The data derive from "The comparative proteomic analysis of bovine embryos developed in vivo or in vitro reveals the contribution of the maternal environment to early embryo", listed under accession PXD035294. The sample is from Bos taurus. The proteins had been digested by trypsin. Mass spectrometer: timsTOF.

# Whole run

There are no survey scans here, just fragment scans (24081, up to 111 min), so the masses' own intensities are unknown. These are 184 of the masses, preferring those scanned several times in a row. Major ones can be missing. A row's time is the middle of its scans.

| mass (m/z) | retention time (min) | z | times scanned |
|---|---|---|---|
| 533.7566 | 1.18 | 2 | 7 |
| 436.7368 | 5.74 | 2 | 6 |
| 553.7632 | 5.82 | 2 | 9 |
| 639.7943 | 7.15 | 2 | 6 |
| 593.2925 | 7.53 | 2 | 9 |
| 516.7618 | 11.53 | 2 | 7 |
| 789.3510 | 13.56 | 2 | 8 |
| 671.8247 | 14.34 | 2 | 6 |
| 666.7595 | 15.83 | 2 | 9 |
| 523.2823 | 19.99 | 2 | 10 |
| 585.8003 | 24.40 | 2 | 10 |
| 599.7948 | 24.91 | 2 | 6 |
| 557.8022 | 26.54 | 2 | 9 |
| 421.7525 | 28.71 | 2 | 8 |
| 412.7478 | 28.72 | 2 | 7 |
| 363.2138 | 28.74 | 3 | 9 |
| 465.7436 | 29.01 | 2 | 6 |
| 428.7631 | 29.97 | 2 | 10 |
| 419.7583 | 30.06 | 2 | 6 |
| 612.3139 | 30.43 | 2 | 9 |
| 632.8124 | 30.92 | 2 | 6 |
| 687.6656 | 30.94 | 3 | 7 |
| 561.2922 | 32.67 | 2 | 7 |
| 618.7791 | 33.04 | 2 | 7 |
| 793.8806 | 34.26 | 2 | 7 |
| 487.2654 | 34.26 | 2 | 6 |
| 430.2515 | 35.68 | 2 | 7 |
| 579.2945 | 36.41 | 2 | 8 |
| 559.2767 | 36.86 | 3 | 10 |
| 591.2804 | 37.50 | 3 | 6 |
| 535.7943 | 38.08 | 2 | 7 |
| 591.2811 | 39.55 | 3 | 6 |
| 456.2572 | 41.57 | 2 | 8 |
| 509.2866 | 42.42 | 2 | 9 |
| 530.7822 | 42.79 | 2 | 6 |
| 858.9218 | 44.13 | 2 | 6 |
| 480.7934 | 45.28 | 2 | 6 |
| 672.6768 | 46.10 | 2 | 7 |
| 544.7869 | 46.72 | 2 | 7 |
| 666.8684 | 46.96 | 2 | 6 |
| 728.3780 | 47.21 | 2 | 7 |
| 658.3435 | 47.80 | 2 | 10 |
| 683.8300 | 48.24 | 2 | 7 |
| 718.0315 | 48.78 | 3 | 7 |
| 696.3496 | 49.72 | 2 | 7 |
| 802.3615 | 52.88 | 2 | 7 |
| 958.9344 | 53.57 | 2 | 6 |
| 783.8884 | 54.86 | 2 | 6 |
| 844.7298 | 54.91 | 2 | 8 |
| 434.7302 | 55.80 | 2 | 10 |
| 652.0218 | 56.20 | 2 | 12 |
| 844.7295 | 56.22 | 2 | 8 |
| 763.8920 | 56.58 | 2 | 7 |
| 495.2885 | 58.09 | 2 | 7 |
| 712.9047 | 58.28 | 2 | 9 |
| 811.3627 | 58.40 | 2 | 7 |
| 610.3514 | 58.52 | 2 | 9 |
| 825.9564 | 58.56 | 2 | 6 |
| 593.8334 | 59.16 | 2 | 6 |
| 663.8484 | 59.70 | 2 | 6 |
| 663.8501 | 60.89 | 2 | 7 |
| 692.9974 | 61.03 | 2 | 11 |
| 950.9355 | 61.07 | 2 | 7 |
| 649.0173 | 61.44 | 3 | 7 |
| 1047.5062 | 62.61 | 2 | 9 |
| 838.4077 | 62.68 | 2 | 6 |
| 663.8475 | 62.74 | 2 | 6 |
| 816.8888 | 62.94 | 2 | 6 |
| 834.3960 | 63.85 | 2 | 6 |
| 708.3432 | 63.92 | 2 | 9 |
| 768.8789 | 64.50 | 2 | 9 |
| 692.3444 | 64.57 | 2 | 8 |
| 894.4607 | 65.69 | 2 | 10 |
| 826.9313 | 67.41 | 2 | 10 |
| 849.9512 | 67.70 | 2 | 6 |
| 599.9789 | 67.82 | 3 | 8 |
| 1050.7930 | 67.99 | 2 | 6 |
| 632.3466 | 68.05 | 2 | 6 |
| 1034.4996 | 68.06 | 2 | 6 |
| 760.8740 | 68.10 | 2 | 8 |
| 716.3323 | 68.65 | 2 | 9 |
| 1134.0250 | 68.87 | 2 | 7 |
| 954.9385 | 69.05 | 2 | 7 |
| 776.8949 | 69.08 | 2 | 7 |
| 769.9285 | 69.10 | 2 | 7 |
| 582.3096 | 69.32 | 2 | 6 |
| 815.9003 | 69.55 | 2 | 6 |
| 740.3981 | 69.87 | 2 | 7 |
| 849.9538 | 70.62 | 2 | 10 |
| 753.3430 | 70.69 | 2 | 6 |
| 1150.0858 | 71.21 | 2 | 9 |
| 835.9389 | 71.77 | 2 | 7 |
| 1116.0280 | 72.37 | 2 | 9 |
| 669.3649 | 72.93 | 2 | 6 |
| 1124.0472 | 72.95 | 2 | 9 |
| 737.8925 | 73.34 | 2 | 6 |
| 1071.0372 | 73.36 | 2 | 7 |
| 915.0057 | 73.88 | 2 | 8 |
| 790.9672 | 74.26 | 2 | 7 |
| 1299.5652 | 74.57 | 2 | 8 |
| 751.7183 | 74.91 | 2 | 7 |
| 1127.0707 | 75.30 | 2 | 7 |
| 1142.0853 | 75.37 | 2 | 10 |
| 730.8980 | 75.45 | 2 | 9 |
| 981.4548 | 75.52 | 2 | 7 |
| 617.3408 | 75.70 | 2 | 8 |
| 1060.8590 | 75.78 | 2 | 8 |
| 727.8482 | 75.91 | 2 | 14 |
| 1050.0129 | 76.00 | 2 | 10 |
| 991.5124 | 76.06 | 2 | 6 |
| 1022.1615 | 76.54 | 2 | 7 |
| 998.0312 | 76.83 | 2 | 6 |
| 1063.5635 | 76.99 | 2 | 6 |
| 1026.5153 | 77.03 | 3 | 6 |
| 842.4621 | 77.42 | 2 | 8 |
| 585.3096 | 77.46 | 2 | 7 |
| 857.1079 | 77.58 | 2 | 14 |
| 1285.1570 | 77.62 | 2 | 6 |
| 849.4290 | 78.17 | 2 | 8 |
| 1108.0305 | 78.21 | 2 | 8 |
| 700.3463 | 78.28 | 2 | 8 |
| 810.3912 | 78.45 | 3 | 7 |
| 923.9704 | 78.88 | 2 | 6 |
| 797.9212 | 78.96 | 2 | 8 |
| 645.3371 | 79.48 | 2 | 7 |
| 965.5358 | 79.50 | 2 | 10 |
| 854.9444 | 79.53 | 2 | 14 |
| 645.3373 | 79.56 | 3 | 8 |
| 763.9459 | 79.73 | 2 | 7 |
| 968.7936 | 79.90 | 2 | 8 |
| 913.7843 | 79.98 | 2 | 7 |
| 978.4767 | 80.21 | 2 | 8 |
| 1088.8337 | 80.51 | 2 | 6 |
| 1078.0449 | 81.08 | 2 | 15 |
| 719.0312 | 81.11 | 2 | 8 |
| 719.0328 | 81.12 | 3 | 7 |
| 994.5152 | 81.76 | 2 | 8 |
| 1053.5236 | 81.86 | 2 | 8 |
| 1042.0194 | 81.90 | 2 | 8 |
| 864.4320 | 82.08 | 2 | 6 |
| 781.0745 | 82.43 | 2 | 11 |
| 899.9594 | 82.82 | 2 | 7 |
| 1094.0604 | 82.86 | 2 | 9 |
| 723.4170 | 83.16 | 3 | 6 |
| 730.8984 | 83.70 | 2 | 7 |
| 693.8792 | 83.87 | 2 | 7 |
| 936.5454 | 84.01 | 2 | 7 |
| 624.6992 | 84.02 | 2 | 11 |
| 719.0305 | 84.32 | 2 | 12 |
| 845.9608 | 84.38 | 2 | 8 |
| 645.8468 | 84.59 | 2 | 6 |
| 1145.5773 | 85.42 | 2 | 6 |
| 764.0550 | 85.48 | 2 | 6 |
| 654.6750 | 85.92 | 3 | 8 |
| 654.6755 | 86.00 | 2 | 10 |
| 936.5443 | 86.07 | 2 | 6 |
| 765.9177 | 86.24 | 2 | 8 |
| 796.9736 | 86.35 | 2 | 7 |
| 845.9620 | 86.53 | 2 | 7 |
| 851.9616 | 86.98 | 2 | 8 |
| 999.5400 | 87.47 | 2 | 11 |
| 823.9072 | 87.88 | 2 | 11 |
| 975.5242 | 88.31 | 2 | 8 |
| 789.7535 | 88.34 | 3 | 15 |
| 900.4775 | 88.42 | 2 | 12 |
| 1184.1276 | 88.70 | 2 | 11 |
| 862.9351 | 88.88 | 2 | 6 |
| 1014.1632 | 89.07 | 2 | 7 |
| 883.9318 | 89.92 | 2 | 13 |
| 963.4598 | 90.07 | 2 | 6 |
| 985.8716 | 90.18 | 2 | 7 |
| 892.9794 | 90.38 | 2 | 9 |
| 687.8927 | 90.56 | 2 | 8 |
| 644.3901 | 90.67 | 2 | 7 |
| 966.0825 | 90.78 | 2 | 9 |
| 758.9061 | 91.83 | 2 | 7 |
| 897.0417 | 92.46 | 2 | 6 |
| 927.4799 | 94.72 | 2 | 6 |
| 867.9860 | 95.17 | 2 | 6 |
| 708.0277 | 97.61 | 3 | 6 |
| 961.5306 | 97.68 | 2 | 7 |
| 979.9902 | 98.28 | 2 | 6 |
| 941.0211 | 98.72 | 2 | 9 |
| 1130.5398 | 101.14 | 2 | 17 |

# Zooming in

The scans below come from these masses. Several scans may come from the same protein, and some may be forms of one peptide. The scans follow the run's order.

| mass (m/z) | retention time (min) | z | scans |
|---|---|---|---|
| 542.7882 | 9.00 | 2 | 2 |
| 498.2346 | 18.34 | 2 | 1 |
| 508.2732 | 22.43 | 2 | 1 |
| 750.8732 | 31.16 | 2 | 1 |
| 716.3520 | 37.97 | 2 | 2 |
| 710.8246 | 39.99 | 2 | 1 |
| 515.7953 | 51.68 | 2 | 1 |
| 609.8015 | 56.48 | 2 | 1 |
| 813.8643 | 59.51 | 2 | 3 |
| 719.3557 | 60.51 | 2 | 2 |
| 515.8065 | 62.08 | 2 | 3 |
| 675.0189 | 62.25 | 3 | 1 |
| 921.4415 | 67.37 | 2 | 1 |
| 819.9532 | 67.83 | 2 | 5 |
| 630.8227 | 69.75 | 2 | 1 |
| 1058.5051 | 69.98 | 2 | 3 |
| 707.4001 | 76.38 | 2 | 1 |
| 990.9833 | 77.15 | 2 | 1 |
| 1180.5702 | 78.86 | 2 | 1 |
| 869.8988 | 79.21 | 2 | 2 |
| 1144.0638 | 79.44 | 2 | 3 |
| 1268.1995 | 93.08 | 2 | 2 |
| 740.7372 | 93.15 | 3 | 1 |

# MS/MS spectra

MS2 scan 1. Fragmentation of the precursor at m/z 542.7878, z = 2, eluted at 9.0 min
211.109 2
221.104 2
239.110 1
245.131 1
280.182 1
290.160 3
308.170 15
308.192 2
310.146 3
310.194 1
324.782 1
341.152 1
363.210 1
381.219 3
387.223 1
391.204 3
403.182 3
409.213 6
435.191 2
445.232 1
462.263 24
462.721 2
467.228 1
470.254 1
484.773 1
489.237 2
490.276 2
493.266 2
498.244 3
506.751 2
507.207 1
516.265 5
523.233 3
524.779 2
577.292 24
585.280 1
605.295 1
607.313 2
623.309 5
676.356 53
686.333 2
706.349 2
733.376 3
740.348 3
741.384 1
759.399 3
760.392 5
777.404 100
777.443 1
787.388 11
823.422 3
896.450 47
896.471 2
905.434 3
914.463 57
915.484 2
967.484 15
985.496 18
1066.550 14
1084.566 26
Call: VAHTVDSLSR
Match confidence: high
Close rivals: none found
Peaks accounted for: 239.110 internal HT, 290.160 b3-H2O, 308.170 b3, 310.146 internal AHT, 381.219 a4, 391.204 b4-H2O, 403.182 internal TVDS, 409.213 b4, 445.232 y4-NH3, 462.263 y4, 490.276 b5-H2O, 577.292 y5, 605.295 b6-H2O, 623.309 b6, 676.356 y6, 759.399 y7-H2O, 777.404 y7, 823.422 b8, 896.450 y8-H2O, 914.463 y8, 967.484 y9-H2O, 985.496 y9, 1084.566 precursor

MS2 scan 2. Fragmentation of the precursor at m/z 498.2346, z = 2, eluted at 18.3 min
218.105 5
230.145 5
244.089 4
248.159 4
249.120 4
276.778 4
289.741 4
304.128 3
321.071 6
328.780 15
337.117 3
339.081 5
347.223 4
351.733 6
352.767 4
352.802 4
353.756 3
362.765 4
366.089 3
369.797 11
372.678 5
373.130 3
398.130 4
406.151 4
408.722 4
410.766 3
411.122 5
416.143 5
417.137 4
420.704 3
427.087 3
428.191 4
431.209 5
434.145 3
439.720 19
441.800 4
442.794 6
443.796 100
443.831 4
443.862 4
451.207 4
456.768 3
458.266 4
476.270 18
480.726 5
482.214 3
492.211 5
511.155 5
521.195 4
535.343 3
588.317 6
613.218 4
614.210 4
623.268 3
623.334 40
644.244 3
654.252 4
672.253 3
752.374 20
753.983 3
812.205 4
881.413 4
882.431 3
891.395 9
Call: NEEFEVTK
Match confidence: high
Close rivals: none found
Peaks accounted for: 230.145 y2-H2O, 244.089 b2, 248.159 y2, 347.223 y3, 373.130 b3, 476.270 y4, 623.334 y5, 752.374 y6, 881.413 y7

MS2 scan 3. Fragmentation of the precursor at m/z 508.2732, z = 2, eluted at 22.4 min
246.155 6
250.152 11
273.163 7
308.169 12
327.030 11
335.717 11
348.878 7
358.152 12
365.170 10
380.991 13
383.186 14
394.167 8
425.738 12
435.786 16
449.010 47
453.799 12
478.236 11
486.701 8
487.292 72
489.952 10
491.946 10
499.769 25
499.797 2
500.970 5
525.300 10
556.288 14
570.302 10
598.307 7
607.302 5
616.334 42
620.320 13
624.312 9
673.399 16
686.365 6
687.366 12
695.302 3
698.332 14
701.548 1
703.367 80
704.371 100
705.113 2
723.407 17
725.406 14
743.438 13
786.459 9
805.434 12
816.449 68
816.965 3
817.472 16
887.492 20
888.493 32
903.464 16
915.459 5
Call: QALSELQAR
Match confidence: high
Close rivals: none found
Peaks accounted for: 246.155 y2, 383.186 b4-NH3, 487.292 y4, 499.769 precursor-NH3^2+, 616.334 y5, 703.367 y6, 816.449 y7, 887.492 y8

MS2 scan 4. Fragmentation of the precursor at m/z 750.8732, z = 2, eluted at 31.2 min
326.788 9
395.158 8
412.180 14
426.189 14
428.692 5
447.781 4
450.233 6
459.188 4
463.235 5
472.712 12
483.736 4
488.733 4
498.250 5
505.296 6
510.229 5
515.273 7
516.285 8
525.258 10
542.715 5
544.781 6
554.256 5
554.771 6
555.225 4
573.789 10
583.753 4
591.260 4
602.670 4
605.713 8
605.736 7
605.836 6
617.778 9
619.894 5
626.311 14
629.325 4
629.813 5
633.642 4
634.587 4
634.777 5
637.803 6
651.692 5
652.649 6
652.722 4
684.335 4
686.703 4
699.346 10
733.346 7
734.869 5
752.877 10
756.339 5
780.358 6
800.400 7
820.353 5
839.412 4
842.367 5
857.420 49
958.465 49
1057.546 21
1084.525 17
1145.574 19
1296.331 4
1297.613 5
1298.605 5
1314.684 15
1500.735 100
Call: GEGLSVTGTVC[+57.0215]HVGK
Match confidence: high
Close rivals: none found
Peaks accounted for: 426.189 b5-H2O, 525.258 b6-H2O, 626.311 b7-H2O, 629.325 y12^2+, 699.346 y6, 800.400 y7, 839.412 y8-H2O, 857.420 y8, 958.465 y9, 1057.546 y10, 1297.613 b13, 1298.605 b13 iso1, 1314.684 y13, 1500.735 precursor

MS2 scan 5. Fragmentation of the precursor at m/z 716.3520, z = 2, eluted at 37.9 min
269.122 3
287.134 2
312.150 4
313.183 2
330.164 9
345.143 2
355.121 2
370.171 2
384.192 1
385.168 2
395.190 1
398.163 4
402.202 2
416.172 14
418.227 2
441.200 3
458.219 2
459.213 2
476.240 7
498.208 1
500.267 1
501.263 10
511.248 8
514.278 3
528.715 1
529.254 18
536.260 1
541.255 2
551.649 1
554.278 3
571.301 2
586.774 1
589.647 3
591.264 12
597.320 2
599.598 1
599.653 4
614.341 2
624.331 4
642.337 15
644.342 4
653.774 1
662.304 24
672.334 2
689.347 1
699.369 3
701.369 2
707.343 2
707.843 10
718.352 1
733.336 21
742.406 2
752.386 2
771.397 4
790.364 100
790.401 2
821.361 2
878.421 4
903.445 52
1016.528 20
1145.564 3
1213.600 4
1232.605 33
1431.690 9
Call: AQSELLGAADEATR
Match confidence: high
Close rivals: none found
Peaks accounted for: 269.122 b3-H2O, 287.134 b3, 312.150 internal SEL-H2O, 313.183 internal LGAA, 330.164 internal SEL, 398.163 b4-H2O, 416.172 b4, 458.219 internal QSEL, 459.213 y4-NH3, 476.240 y4, 501.263 a5, 511.248 b5-H2O, 529.254 b5, 591.264 y5, 614.341 a6, 624.331 b6-H2O, 642.337 b6, 662.304 y6, 699.369 b7, 707.343 precursor-H2O^2+, 707.843 precursor-NH3^2+, 733.336 y7, 752.386 b8-H2O, 790.364 y8, 903.445 y9, 1016.528 y10, 1145.564 y11, 1232.605 y12, 1431.690 precursor

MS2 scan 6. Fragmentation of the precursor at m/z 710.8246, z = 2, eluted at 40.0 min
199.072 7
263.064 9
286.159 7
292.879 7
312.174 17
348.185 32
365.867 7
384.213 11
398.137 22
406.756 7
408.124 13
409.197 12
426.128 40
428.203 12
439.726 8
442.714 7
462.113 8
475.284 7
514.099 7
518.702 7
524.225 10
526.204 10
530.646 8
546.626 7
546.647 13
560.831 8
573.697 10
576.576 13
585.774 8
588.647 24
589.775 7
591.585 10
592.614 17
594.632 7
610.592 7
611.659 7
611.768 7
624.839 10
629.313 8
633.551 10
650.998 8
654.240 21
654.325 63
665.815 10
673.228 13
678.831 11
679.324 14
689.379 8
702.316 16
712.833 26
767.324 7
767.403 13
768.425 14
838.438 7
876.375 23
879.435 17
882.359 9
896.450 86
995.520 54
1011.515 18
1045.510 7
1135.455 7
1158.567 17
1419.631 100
Call: M[+15.9949]DYVEINIDHR
Match confidence: high
Close rivals: none found
Peaks accounted for: 263.064 b2, 312.174 y2, 384.213 y6^2+, 398.137 a3, 408.124 b3-H2O, 409.197 y3-H2O, 426.128 b3, 439.726 y7-H2O^2+, 654.240 b5, 654.325 y5, 702.316 precursor-NH3^2+, 767.324 b6, 767.403 y6, 879.435 y7-NH3, 896.450 y7, 995.520 y8, 1158.567 y9

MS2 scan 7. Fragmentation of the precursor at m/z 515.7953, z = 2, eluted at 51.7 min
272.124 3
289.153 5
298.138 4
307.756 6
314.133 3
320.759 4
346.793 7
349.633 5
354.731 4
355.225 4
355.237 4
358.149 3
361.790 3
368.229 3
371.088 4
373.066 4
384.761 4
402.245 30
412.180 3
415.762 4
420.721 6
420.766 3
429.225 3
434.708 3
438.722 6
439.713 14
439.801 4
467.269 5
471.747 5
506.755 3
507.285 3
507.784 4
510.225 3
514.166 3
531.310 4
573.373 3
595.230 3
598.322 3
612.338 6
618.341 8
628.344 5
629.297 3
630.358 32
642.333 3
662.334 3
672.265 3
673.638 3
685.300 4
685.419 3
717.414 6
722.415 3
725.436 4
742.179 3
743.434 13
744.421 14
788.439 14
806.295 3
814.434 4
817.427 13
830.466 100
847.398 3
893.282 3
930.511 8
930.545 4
Call: TVSLLDGGLR
Match confidence: fairly high
Close rivals: none found
Peaks accounted for: 402.245 y4, 507.285 precursor-NH3^2+, 507.784 precursor-NH3^2+ iso1, 612.338 y6-H2O, 630.358 y6, 725.436 y7-H2O, 743.434 y7, 830.466 y8

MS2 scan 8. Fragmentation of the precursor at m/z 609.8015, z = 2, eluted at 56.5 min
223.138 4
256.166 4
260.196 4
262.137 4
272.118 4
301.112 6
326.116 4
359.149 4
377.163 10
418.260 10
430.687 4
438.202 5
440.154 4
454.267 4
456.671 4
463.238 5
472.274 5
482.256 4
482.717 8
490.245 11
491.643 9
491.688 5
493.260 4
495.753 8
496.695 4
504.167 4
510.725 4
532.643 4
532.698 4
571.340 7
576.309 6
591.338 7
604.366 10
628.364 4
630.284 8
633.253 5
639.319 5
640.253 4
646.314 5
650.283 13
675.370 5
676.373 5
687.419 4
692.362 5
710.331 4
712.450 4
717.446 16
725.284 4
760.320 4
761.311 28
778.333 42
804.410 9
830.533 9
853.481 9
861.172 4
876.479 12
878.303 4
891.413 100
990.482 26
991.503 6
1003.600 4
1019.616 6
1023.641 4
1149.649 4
Call: DLVLQC[+57.0215]LDDK
Match confidence: high
Close rivals: none found
Peaks accounted for: 262.137 y2, 359.149 y3-H2O, 377.163 y3, 490.245 y4, 633.253 y5-NH3, 650.283 y5, 760.320 y6-H2O, 761.311 y6-NH3, 778.333 y6, 891.413 y7, 990.482 y8

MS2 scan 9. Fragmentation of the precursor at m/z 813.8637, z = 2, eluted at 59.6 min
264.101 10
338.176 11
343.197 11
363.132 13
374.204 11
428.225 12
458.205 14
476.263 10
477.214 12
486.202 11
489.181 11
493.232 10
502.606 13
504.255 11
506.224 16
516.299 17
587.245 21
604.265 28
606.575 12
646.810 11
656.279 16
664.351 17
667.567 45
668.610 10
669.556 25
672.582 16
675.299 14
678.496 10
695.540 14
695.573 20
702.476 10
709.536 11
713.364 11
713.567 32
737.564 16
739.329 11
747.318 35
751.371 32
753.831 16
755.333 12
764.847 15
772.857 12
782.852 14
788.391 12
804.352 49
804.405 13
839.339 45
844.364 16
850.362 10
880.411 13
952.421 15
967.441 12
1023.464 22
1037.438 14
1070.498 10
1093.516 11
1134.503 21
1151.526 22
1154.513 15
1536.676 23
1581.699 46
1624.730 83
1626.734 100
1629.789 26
Call: M[+15.9949]NTLQAIWMM[+31.9898]DPK
Match confidence: very low
Close rivals: M[+15.9949]NTLQAIWM[+31.9898]MDPK - very low
The fragments leave the site open.
Peaks accounted for under the best match: 363.132 b3, 458.205 b4-H2O, 587.245 b5-NH3, 604.265 b5, 788.391 b7, 839.339 y6, 952.421 y7, 1023.464 y8, 1134.503 y9-NH3, 1151.526 y9, 1626.734 precursor

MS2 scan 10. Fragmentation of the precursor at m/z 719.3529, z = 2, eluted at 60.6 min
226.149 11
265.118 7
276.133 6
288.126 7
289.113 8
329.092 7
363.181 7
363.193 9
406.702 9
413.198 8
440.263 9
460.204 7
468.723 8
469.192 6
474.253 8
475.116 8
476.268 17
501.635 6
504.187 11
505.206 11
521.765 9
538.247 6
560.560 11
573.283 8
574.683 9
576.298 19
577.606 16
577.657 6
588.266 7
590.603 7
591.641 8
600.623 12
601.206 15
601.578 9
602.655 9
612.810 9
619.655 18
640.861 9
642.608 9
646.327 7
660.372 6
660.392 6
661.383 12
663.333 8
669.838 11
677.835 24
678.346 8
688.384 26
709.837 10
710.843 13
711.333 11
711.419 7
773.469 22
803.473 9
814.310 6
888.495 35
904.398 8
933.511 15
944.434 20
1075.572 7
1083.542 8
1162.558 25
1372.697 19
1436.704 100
Call: FQDNC[+57.0215]LAILESK
Match confidence: high
Close rivals: none found
Peaks accounted for: 276.133 b2, 363.193 y3, 476.268 y4, 505.206 b4, 573.283 y10-NH3^2+, 660.392 y6, 710.843 precursor-NH3^2+, 773.469 y7, 933.511 y8, 944.434 b8-H2O, 1162.558 y10

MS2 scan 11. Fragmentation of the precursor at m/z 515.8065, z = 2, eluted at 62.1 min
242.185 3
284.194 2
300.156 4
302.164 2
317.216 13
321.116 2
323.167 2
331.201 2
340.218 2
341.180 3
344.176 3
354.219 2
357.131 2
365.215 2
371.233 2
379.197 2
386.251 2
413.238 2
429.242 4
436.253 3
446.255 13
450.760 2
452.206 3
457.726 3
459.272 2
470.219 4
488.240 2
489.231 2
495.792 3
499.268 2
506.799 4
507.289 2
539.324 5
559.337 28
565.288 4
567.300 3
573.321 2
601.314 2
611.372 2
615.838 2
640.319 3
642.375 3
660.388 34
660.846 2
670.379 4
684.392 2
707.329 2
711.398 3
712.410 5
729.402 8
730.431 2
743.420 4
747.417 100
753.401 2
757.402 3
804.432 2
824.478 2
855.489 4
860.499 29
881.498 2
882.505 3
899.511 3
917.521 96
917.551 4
Call: LGLSTLEGLK
Match confidence: high
Close rivals: none found
Peaks accounted for: 242.185 y2-H2O, 284.194 b3, 317.216 y3, 344.176 internal TLE, 413.238 internal LEGL, 446.255 y4, 506.799 precursor-H2O^2+, 507.289 precursor-NH3^2+, 559.337 y5, 642.375 y6-H2O, 660.388 y6, 729.402 y7-H2O, 747.417 y7, 753.401 b8-H2O, 860.499 y8, 899.511 y9-H2O, 917.521 y9

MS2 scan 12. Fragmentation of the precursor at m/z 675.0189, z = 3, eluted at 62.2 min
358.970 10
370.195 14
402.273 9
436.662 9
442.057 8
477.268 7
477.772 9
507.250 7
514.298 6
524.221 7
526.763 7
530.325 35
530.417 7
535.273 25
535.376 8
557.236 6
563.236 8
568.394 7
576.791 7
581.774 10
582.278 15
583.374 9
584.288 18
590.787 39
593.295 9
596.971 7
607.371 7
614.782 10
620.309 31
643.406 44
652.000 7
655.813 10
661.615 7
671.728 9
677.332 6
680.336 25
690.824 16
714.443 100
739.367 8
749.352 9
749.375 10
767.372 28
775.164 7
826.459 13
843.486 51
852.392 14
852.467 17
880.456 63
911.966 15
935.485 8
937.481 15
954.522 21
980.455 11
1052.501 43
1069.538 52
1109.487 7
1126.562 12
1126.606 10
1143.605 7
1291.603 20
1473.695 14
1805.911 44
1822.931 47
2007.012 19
Call: TVGPHQFLGDQEAIQAAIK
Match confidence: high
Close rivals: none found
Peaks accounted for: 402.273 y4, 477.268 y9-H2O^2+, 526.763 b10^2+, 530.325 y5, 535.273 y10-NH3^2+, 581.774 b11-H2O^2+, 582.278 b11-NH3^2+, 590.787 b11^2+, 620.309 b6, 643.406 y6, 690.824 b13^2+, 714.443 y7, 749.375 b7-H2O, 767.372 b7, 826.459 y8-NH3, 843.486 y8, 852.467 a8, 880.456 b8, 911.966 y17^2+, 937.481 b9, 954.522 y9-NH3, 1052.501 b10, 1069.538 y10-NH3, 1126.562 y11-NH3, 1143.605 y11, 1291.603 b12-H2O, 1805.911 y17-NH3, 1822.931 y17

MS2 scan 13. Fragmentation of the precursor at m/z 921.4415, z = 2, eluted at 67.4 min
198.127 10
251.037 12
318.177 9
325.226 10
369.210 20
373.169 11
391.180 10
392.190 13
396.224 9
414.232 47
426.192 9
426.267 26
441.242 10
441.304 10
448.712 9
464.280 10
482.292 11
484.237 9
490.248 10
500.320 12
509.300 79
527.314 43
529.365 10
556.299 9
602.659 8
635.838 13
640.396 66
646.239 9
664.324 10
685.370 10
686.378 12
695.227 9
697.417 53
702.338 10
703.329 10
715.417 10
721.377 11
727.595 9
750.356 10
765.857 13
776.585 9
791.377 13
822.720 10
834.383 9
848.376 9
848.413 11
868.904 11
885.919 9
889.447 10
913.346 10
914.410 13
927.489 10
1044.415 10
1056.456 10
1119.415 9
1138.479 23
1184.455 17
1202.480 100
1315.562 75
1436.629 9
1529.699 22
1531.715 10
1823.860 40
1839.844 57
Call: AQLTLLGTEM[+15.9949]DYVEDK
Match confidence: high
Close rivals: none found
Peaks accounted for: 373.169 y3-H2O, 391.180 y3, 396.224 b4-H2O, 414.232 b4, 441.304 internal LTLL, 490.248 y4, 509.300 b5-H2O, 527.314 b5, 640.396 b6, 697.417 b7, 885.919 y15^2+, 1044.415 y8, 1138.479 y10-CH4SO, 1202.480 y10, 1315.562 y11, 1529.699 y13

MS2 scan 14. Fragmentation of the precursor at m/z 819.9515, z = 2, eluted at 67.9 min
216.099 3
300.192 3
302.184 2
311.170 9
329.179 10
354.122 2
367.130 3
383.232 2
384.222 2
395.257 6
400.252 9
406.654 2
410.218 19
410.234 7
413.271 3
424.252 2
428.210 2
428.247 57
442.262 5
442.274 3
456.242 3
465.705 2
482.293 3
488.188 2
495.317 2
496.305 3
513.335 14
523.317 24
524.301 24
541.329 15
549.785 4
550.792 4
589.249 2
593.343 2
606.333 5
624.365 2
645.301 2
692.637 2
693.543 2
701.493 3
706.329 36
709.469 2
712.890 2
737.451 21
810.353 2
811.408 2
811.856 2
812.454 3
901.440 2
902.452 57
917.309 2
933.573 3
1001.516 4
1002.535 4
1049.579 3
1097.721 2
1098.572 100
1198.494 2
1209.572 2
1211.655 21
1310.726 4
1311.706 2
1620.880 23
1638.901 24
Call: QSLVLPVPVPSSSGGSK
Match confidence: fairly high
Close rivals: none found
Peaks accounted for: 216.099 b2, 300.192 internal SLV, 311.170 b3-H2O, 329.179 b3, 400.252 a4, 410.234 b4-H2O, 413.271 internal SLVL, 428.247 b4, 513.335 a5, 523.317 b5-H2O, 524.301 b5-NH3, 541.329 b5, 549.785 y12^2+, 606.333 y13^2+, 706.329 y8, 737.451 b7, 902.452 y10, 933.573 b9, 1001.516 y11, 1098.572 y12, 1211.655 y13, 1310.726 y14, 1638.901 precursor

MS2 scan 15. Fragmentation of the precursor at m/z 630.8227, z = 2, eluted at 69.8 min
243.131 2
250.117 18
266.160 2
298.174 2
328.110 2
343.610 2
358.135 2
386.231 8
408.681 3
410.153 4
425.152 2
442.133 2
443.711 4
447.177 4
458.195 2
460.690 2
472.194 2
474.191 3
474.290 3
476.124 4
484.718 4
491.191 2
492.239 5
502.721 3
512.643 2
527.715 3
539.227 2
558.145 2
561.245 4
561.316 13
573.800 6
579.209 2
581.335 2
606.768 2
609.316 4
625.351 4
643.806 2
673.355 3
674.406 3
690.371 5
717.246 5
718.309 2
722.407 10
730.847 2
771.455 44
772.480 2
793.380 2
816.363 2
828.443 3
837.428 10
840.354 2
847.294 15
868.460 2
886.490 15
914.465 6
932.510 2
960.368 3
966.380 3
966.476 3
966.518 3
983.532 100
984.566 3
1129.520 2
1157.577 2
Call: NYPDPLSVIDK
Match confidence: high
Close rivals: none found
Peaks accounted for: 250.117 a2, 298.174 internal PLS, 358.135 b3-NH3, 386.231 y7^2+, 474.290 y4, 561.316 y5, 573.800 y10^2+, 609.316 internal PDPLSV, 625.351 internal PLSVID, 674.406 y6, 771.455 y7, 868.460 y8-H2O, 886.490 y8, 966.518 y9-NH3, 983.532 y9

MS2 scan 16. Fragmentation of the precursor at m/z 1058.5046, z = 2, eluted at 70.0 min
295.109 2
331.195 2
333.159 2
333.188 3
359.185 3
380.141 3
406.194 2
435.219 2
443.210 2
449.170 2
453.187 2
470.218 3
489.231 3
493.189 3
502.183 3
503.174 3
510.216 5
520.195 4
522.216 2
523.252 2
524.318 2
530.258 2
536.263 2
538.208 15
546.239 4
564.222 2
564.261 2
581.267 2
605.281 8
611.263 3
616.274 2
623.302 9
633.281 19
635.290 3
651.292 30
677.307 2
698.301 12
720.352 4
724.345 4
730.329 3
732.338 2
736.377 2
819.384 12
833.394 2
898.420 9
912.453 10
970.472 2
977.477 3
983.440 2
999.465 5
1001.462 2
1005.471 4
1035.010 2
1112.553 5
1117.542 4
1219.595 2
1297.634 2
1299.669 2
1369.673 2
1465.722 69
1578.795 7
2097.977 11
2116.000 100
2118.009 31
Call: YESSALPAGQLTSLSDYASR
Match confidence: high
Close rivals: none found
Peaks accounted for: 333.188 y3, 380.141 b3, 449.170 b4-H2O, 510.216 a5, 520.195 b5-H2O, 538.208 b5, 611.263 y5, 623.302 a6, 633.281 b6-H2O, 651.292 b6, 698.301 y6, 724.345 y14-H2O^2+, 730.329 b7-H2O, 819.384 b8, 898.420 y8, 912.453 y18^2+, 999.465 y9, 1112.553 y10, 1117.542 b11, 1297.634 y12, 1465.722 y14, 1578.795 y15, 2116.000 precursor

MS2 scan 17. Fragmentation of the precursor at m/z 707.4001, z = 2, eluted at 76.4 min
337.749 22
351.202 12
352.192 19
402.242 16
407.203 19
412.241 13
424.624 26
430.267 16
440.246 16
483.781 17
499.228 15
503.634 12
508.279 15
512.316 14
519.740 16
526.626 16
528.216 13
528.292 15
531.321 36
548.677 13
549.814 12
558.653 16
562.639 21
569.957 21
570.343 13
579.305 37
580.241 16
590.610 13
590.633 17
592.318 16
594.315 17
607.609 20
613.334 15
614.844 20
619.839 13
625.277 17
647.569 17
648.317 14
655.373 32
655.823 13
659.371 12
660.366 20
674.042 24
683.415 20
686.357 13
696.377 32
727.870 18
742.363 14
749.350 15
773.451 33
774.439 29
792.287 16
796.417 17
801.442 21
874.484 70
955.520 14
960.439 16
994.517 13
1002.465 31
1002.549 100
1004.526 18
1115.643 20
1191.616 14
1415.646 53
Call: VAGALQTIETALAR
Match confidence: fairly high
Close rivals: none found
Peaks accounted for: 531.321 y5, 549.814 y10-NH3^2+, 660.366 y6, 773.451 y7, 874.484 y8, 1002.549 y9, 1115.643 y10

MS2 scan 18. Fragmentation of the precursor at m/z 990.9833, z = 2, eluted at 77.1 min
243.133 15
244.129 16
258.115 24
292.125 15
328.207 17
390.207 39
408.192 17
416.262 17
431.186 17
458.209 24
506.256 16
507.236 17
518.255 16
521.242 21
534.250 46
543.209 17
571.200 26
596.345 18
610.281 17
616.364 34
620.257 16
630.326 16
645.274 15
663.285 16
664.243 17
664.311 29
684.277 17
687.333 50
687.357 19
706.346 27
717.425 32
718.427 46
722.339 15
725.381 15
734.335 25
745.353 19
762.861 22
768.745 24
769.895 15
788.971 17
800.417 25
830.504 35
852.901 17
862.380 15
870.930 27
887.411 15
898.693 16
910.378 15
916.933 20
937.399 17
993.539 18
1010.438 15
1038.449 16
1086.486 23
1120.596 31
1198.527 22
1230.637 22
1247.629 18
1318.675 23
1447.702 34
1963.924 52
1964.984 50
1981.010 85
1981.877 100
Call: ELYQEAQEC[+57.0215]LTLLSQR
Match confidence: high
Close rivals: none found
Peaks accounted for: 243.133 b2, 390.207 y3, 506.256 a4, 534.250 b4, 616.364 y5, 645.274 b5-H2O, 663.285 b5, 717.425 y6, 734.335 b6, 830.504 y7, 862.380 b7, 1230.637 y10-NH3, 1247.629 y10, 1318.675 y11, 1447.702 y12

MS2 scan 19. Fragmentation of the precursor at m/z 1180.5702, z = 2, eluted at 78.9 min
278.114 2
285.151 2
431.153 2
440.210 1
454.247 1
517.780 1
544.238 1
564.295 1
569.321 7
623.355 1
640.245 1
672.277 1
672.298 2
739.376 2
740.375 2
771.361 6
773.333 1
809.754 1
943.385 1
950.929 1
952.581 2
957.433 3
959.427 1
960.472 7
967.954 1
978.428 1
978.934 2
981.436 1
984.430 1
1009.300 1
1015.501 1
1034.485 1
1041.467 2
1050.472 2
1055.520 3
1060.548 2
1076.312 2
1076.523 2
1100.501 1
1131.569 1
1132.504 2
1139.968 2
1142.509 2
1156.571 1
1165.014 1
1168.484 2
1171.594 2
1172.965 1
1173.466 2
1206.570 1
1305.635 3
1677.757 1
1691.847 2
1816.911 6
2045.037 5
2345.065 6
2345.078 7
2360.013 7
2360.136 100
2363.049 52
Call: WEDLQVGQVVM[+15.9949]VNYNPDLPK
Match confidence: fairly high
Close rivals: none found
Peaks accounted for: 431.153 b3, 544.238 b4, 569.321 y5, 672.298 b5, 771.361 b6, 960.472 y8, 1055.520 b9, 1171.594 precursor-H2O^2+, 1206.570 y10, 1305.635 y11, 1677.757 b14, 1816.911 y16, 2045.037 y18, 2360.136 precursor

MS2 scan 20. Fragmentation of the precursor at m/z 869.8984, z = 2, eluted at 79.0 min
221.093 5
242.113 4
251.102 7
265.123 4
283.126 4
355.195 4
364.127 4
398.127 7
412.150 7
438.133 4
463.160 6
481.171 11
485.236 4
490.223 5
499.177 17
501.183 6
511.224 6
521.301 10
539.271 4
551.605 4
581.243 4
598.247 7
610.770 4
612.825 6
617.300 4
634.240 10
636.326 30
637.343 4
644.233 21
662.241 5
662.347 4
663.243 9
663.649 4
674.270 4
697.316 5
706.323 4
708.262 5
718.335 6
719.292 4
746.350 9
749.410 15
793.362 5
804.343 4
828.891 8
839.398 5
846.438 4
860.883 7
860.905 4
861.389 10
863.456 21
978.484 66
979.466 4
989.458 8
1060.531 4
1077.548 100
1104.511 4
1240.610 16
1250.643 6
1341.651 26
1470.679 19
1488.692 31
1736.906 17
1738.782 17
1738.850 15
Call: SYM[+15.9949]TYVDNIDNFLK
Match confidence: high
Close rivals: none found
Peaks accounted for: 251.102 b2, 398.127 b3, 412.150 internal YM[+15.9949]T, 481.171 b4-H2O, 490.223 internal IDNF, 499.177 b4, 521.301 y4, 539.271 y9^2+, 598.247 b5-CH4SO, 636.326 y5, 644.233 b5-H2O, 662.241 b5, 697.316 b6-CH4SO, 749.410 y6, 846.438 y7-NH3, 860.905 precursor-H2O^2+, 861.389 precursor-NH3^2+, 863.456 y7, 978.484 y8, 1060.531 y9-NH3, 1077.548 y9, 1240.610 y10, 1341.651 y11, 1470.679 y12-H2O, 1488.692 y12, 1738.782 precursor

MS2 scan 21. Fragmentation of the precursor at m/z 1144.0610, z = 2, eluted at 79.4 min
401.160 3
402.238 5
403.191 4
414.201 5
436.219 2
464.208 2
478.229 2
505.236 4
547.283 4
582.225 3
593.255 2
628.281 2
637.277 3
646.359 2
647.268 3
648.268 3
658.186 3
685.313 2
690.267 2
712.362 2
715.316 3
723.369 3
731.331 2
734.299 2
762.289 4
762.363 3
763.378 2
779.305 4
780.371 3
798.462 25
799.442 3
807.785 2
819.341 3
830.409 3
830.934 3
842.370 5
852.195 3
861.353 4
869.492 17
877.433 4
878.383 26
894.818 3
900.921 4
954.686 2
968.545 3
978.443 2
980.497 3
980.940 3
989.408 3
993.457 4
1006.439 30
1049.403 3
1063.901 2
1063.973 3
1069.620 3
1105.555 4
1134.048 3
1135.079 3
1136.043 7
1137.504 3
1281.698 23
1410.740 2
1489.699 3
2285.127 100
Call: AVDESYNVQPDTVAPIWNLR
Match confidence: fairly high
Close rivals: none found
Peaks accounted for: 464.208 internal SYNV, 505.236 internal YNVQ, 647.268 b6-H2O, 762.289 b7-NH3, 779.305 b7, 798.462 y6, 861.353 b8-NH3, 869.492 y7, 878.383 b8, 978.443 a9, 989.408 b9-NH3, 1006.439 b9, 1069.620 y9, 1135.079 precursor-H2O^2+, 1281.698 y11, 1489.699 b14

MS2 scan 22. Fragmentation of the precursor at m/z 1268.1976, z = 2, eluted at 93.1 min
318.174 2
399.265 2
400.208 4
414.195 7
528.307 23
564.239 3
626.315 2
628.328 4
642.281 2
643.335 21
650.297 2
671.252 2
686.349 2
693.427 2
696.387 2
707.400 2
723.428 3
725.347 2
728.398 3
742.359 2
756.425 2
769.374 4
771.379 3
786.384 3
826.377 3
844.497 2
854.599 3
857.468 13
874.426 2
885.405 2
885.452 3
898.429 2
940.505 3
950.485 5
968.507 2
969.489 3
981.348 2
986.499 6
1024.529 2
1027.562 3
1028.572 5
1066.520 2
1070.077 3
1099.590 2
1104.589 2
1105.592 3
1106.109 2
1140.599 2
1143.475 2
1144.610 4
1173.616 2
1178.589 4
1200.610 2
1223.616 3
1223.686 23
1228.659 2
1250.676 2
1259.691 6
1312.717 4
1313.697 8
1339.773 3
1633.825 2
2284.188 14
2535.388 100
Call: TLIANDGTSLGVGLPVGITIDPINGK
Match confidence: fairly high
Close rivals: none found
Peaks accounted for: 318.174 y3, 399.265 b4, 414.195 internal IAND, 528.307 y5, 626.315 y6-NH3, 628.328 b6, 643.335 y6, 756.425 y7, 769.374 b8-NH3, 786.384 b8, 857.468 y8, 968.507 b10-H2O, 969.489 b10-NH3, 986.499 b10, 1027.562 y10, 1104.589 y23^2+, 1223.686 y12, 1259.691 precursor-NH3^2+, 1312.717 b14, 2535.388 precursor

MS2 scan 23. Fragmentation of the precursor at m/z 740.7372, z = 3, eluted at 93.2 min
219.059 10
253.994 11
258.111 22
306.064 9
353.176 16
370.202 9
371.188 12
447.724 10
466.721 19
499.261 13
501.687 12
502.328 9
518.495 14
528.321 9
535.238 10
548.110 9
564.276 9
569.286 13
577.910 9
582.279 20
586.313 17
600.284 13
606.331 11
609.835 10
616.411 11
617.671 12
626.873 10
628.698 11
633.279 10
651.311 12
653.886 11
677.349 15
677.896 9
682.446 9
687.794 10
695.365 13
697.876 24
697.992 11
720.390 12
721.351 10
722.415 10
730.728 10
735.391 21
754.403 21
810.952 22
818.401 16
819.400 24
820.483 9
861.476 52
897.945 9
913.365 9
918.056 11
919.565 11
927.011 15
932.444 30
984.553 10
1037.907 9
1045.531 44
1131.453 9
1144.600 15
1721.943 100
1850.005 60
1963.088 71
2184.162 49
Call: EQLQTLILHVLNPANLM[+15.9949]EK
Match confidence: high
Close rivals: none found
Peaks accounted for: 258.111 b2, 353.176 b3-H2O, 371.188 b3, 466.721 y8^2+, 582.279 b5-H2O, 586.313 y5-CH4SO, 600.284 b5, 633.279 y5-NH3, 695.365 b6-H2O, 697.876 y12^2+, 721.351 y6, 722.415 y13-CH4SO^2+, 754.403 y13^2+, 810.952 y14^2+, 818.401 y7, 861.476 y15^2+, 932.444 y8, 1045.531 y9, 1144.600 y10, 1721.943 y15, 1850.005 y16, 1963.088 y17

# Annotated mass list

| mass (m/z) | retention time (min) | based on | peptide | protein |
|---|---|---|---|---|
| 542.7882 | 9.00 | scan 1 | VAHTVDSLSR | UHRF1 |
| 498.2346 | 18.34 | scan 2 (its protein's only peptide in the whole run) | NEEFEVTK | MYDGF (rests on one peptide) |
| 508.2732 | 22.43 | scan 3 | QALSELQAR | FLAD1 |
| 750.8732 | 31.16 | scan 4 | GEGLSVTGTVC[+57.0215]HVGK | DHRS4 |
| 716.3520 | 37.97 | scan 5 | AQSELLGAADEATR | ATP5F1D |
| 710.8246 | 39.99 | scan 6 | M[+15.9949]DYVEINIDHR | HDLBP |
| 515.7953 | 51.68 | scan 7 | TVSLLDGGLR | MPST |
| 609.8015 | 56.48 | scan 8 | DLVLQC[+57.0215]LDDK | AP3D1 |
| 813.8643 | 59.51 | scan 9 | M[+15.9949]NTLQAIWMM[+31.9898]DPK (only a guess) | TRAP1, if the peptide is right |
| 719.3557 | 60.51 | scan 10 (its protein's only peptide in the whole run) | FQDNC[+57.0215]LAILESK | KNSTRN (rests on one peptide) |
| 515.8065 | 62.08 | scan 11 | LGLSTLEGLK | TPD52L2 |
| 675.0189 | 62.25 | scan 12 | TVGPHQFLGDQEAIQAAIK | BPGM |
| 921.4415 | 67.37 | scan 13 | AQLTLLGTEM[+15.9949]DYVEDK | ISCA1 |
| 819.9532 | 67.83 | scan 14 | QSLVLPVPVPSSSGGSK | UHRF1 |
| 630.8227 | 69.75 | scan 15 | NYPDPLSVIDK | IARS1 |
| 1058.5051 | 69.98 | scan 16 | YESSALPAGQLTSLSDYASR | TRAP1 |
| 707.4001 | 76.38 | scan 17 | VAGALQTIETALAR | FLAD1 |
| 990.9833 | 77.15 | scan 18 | ELYQEAQEC[+57.0215]LTLLSQR | MTX1 |
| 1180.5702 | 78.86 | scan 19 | WEDLQVGQVVM[+15.9949]VNYNPDLPK | UHRF1 |
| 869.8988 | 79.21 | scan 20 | SYM[+15.9949]TYVDNIDNFLK | ATP1B1 |
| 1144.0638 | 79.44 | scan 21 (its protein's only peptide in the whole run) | AVDESYNVQPDTVAPIWNLR | SUOX (rests on one peptide) |
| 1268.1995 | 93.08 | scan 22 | TLIANDGTSLGVGLPVGITIDPINGK | LRP2 |
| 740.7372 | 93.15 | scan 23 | EQLQTLILHVLNPANLM[+15.9949]EK | ATL3 |

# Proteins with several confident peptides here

- Scans 1, 14 and 19: 3 peptides of E3 ubiquitin-protein ligase UHRF1 (UHRF1, A7E320). These scans cover residues 12-21, 75-91 and 218-237 of its 786 residues.
- Scans 3 and 17: 2 peptides of FAD synthase (FLAD1, F6R6Q1). These scans cover residues 283-296 and 372-380 of its 490 residues.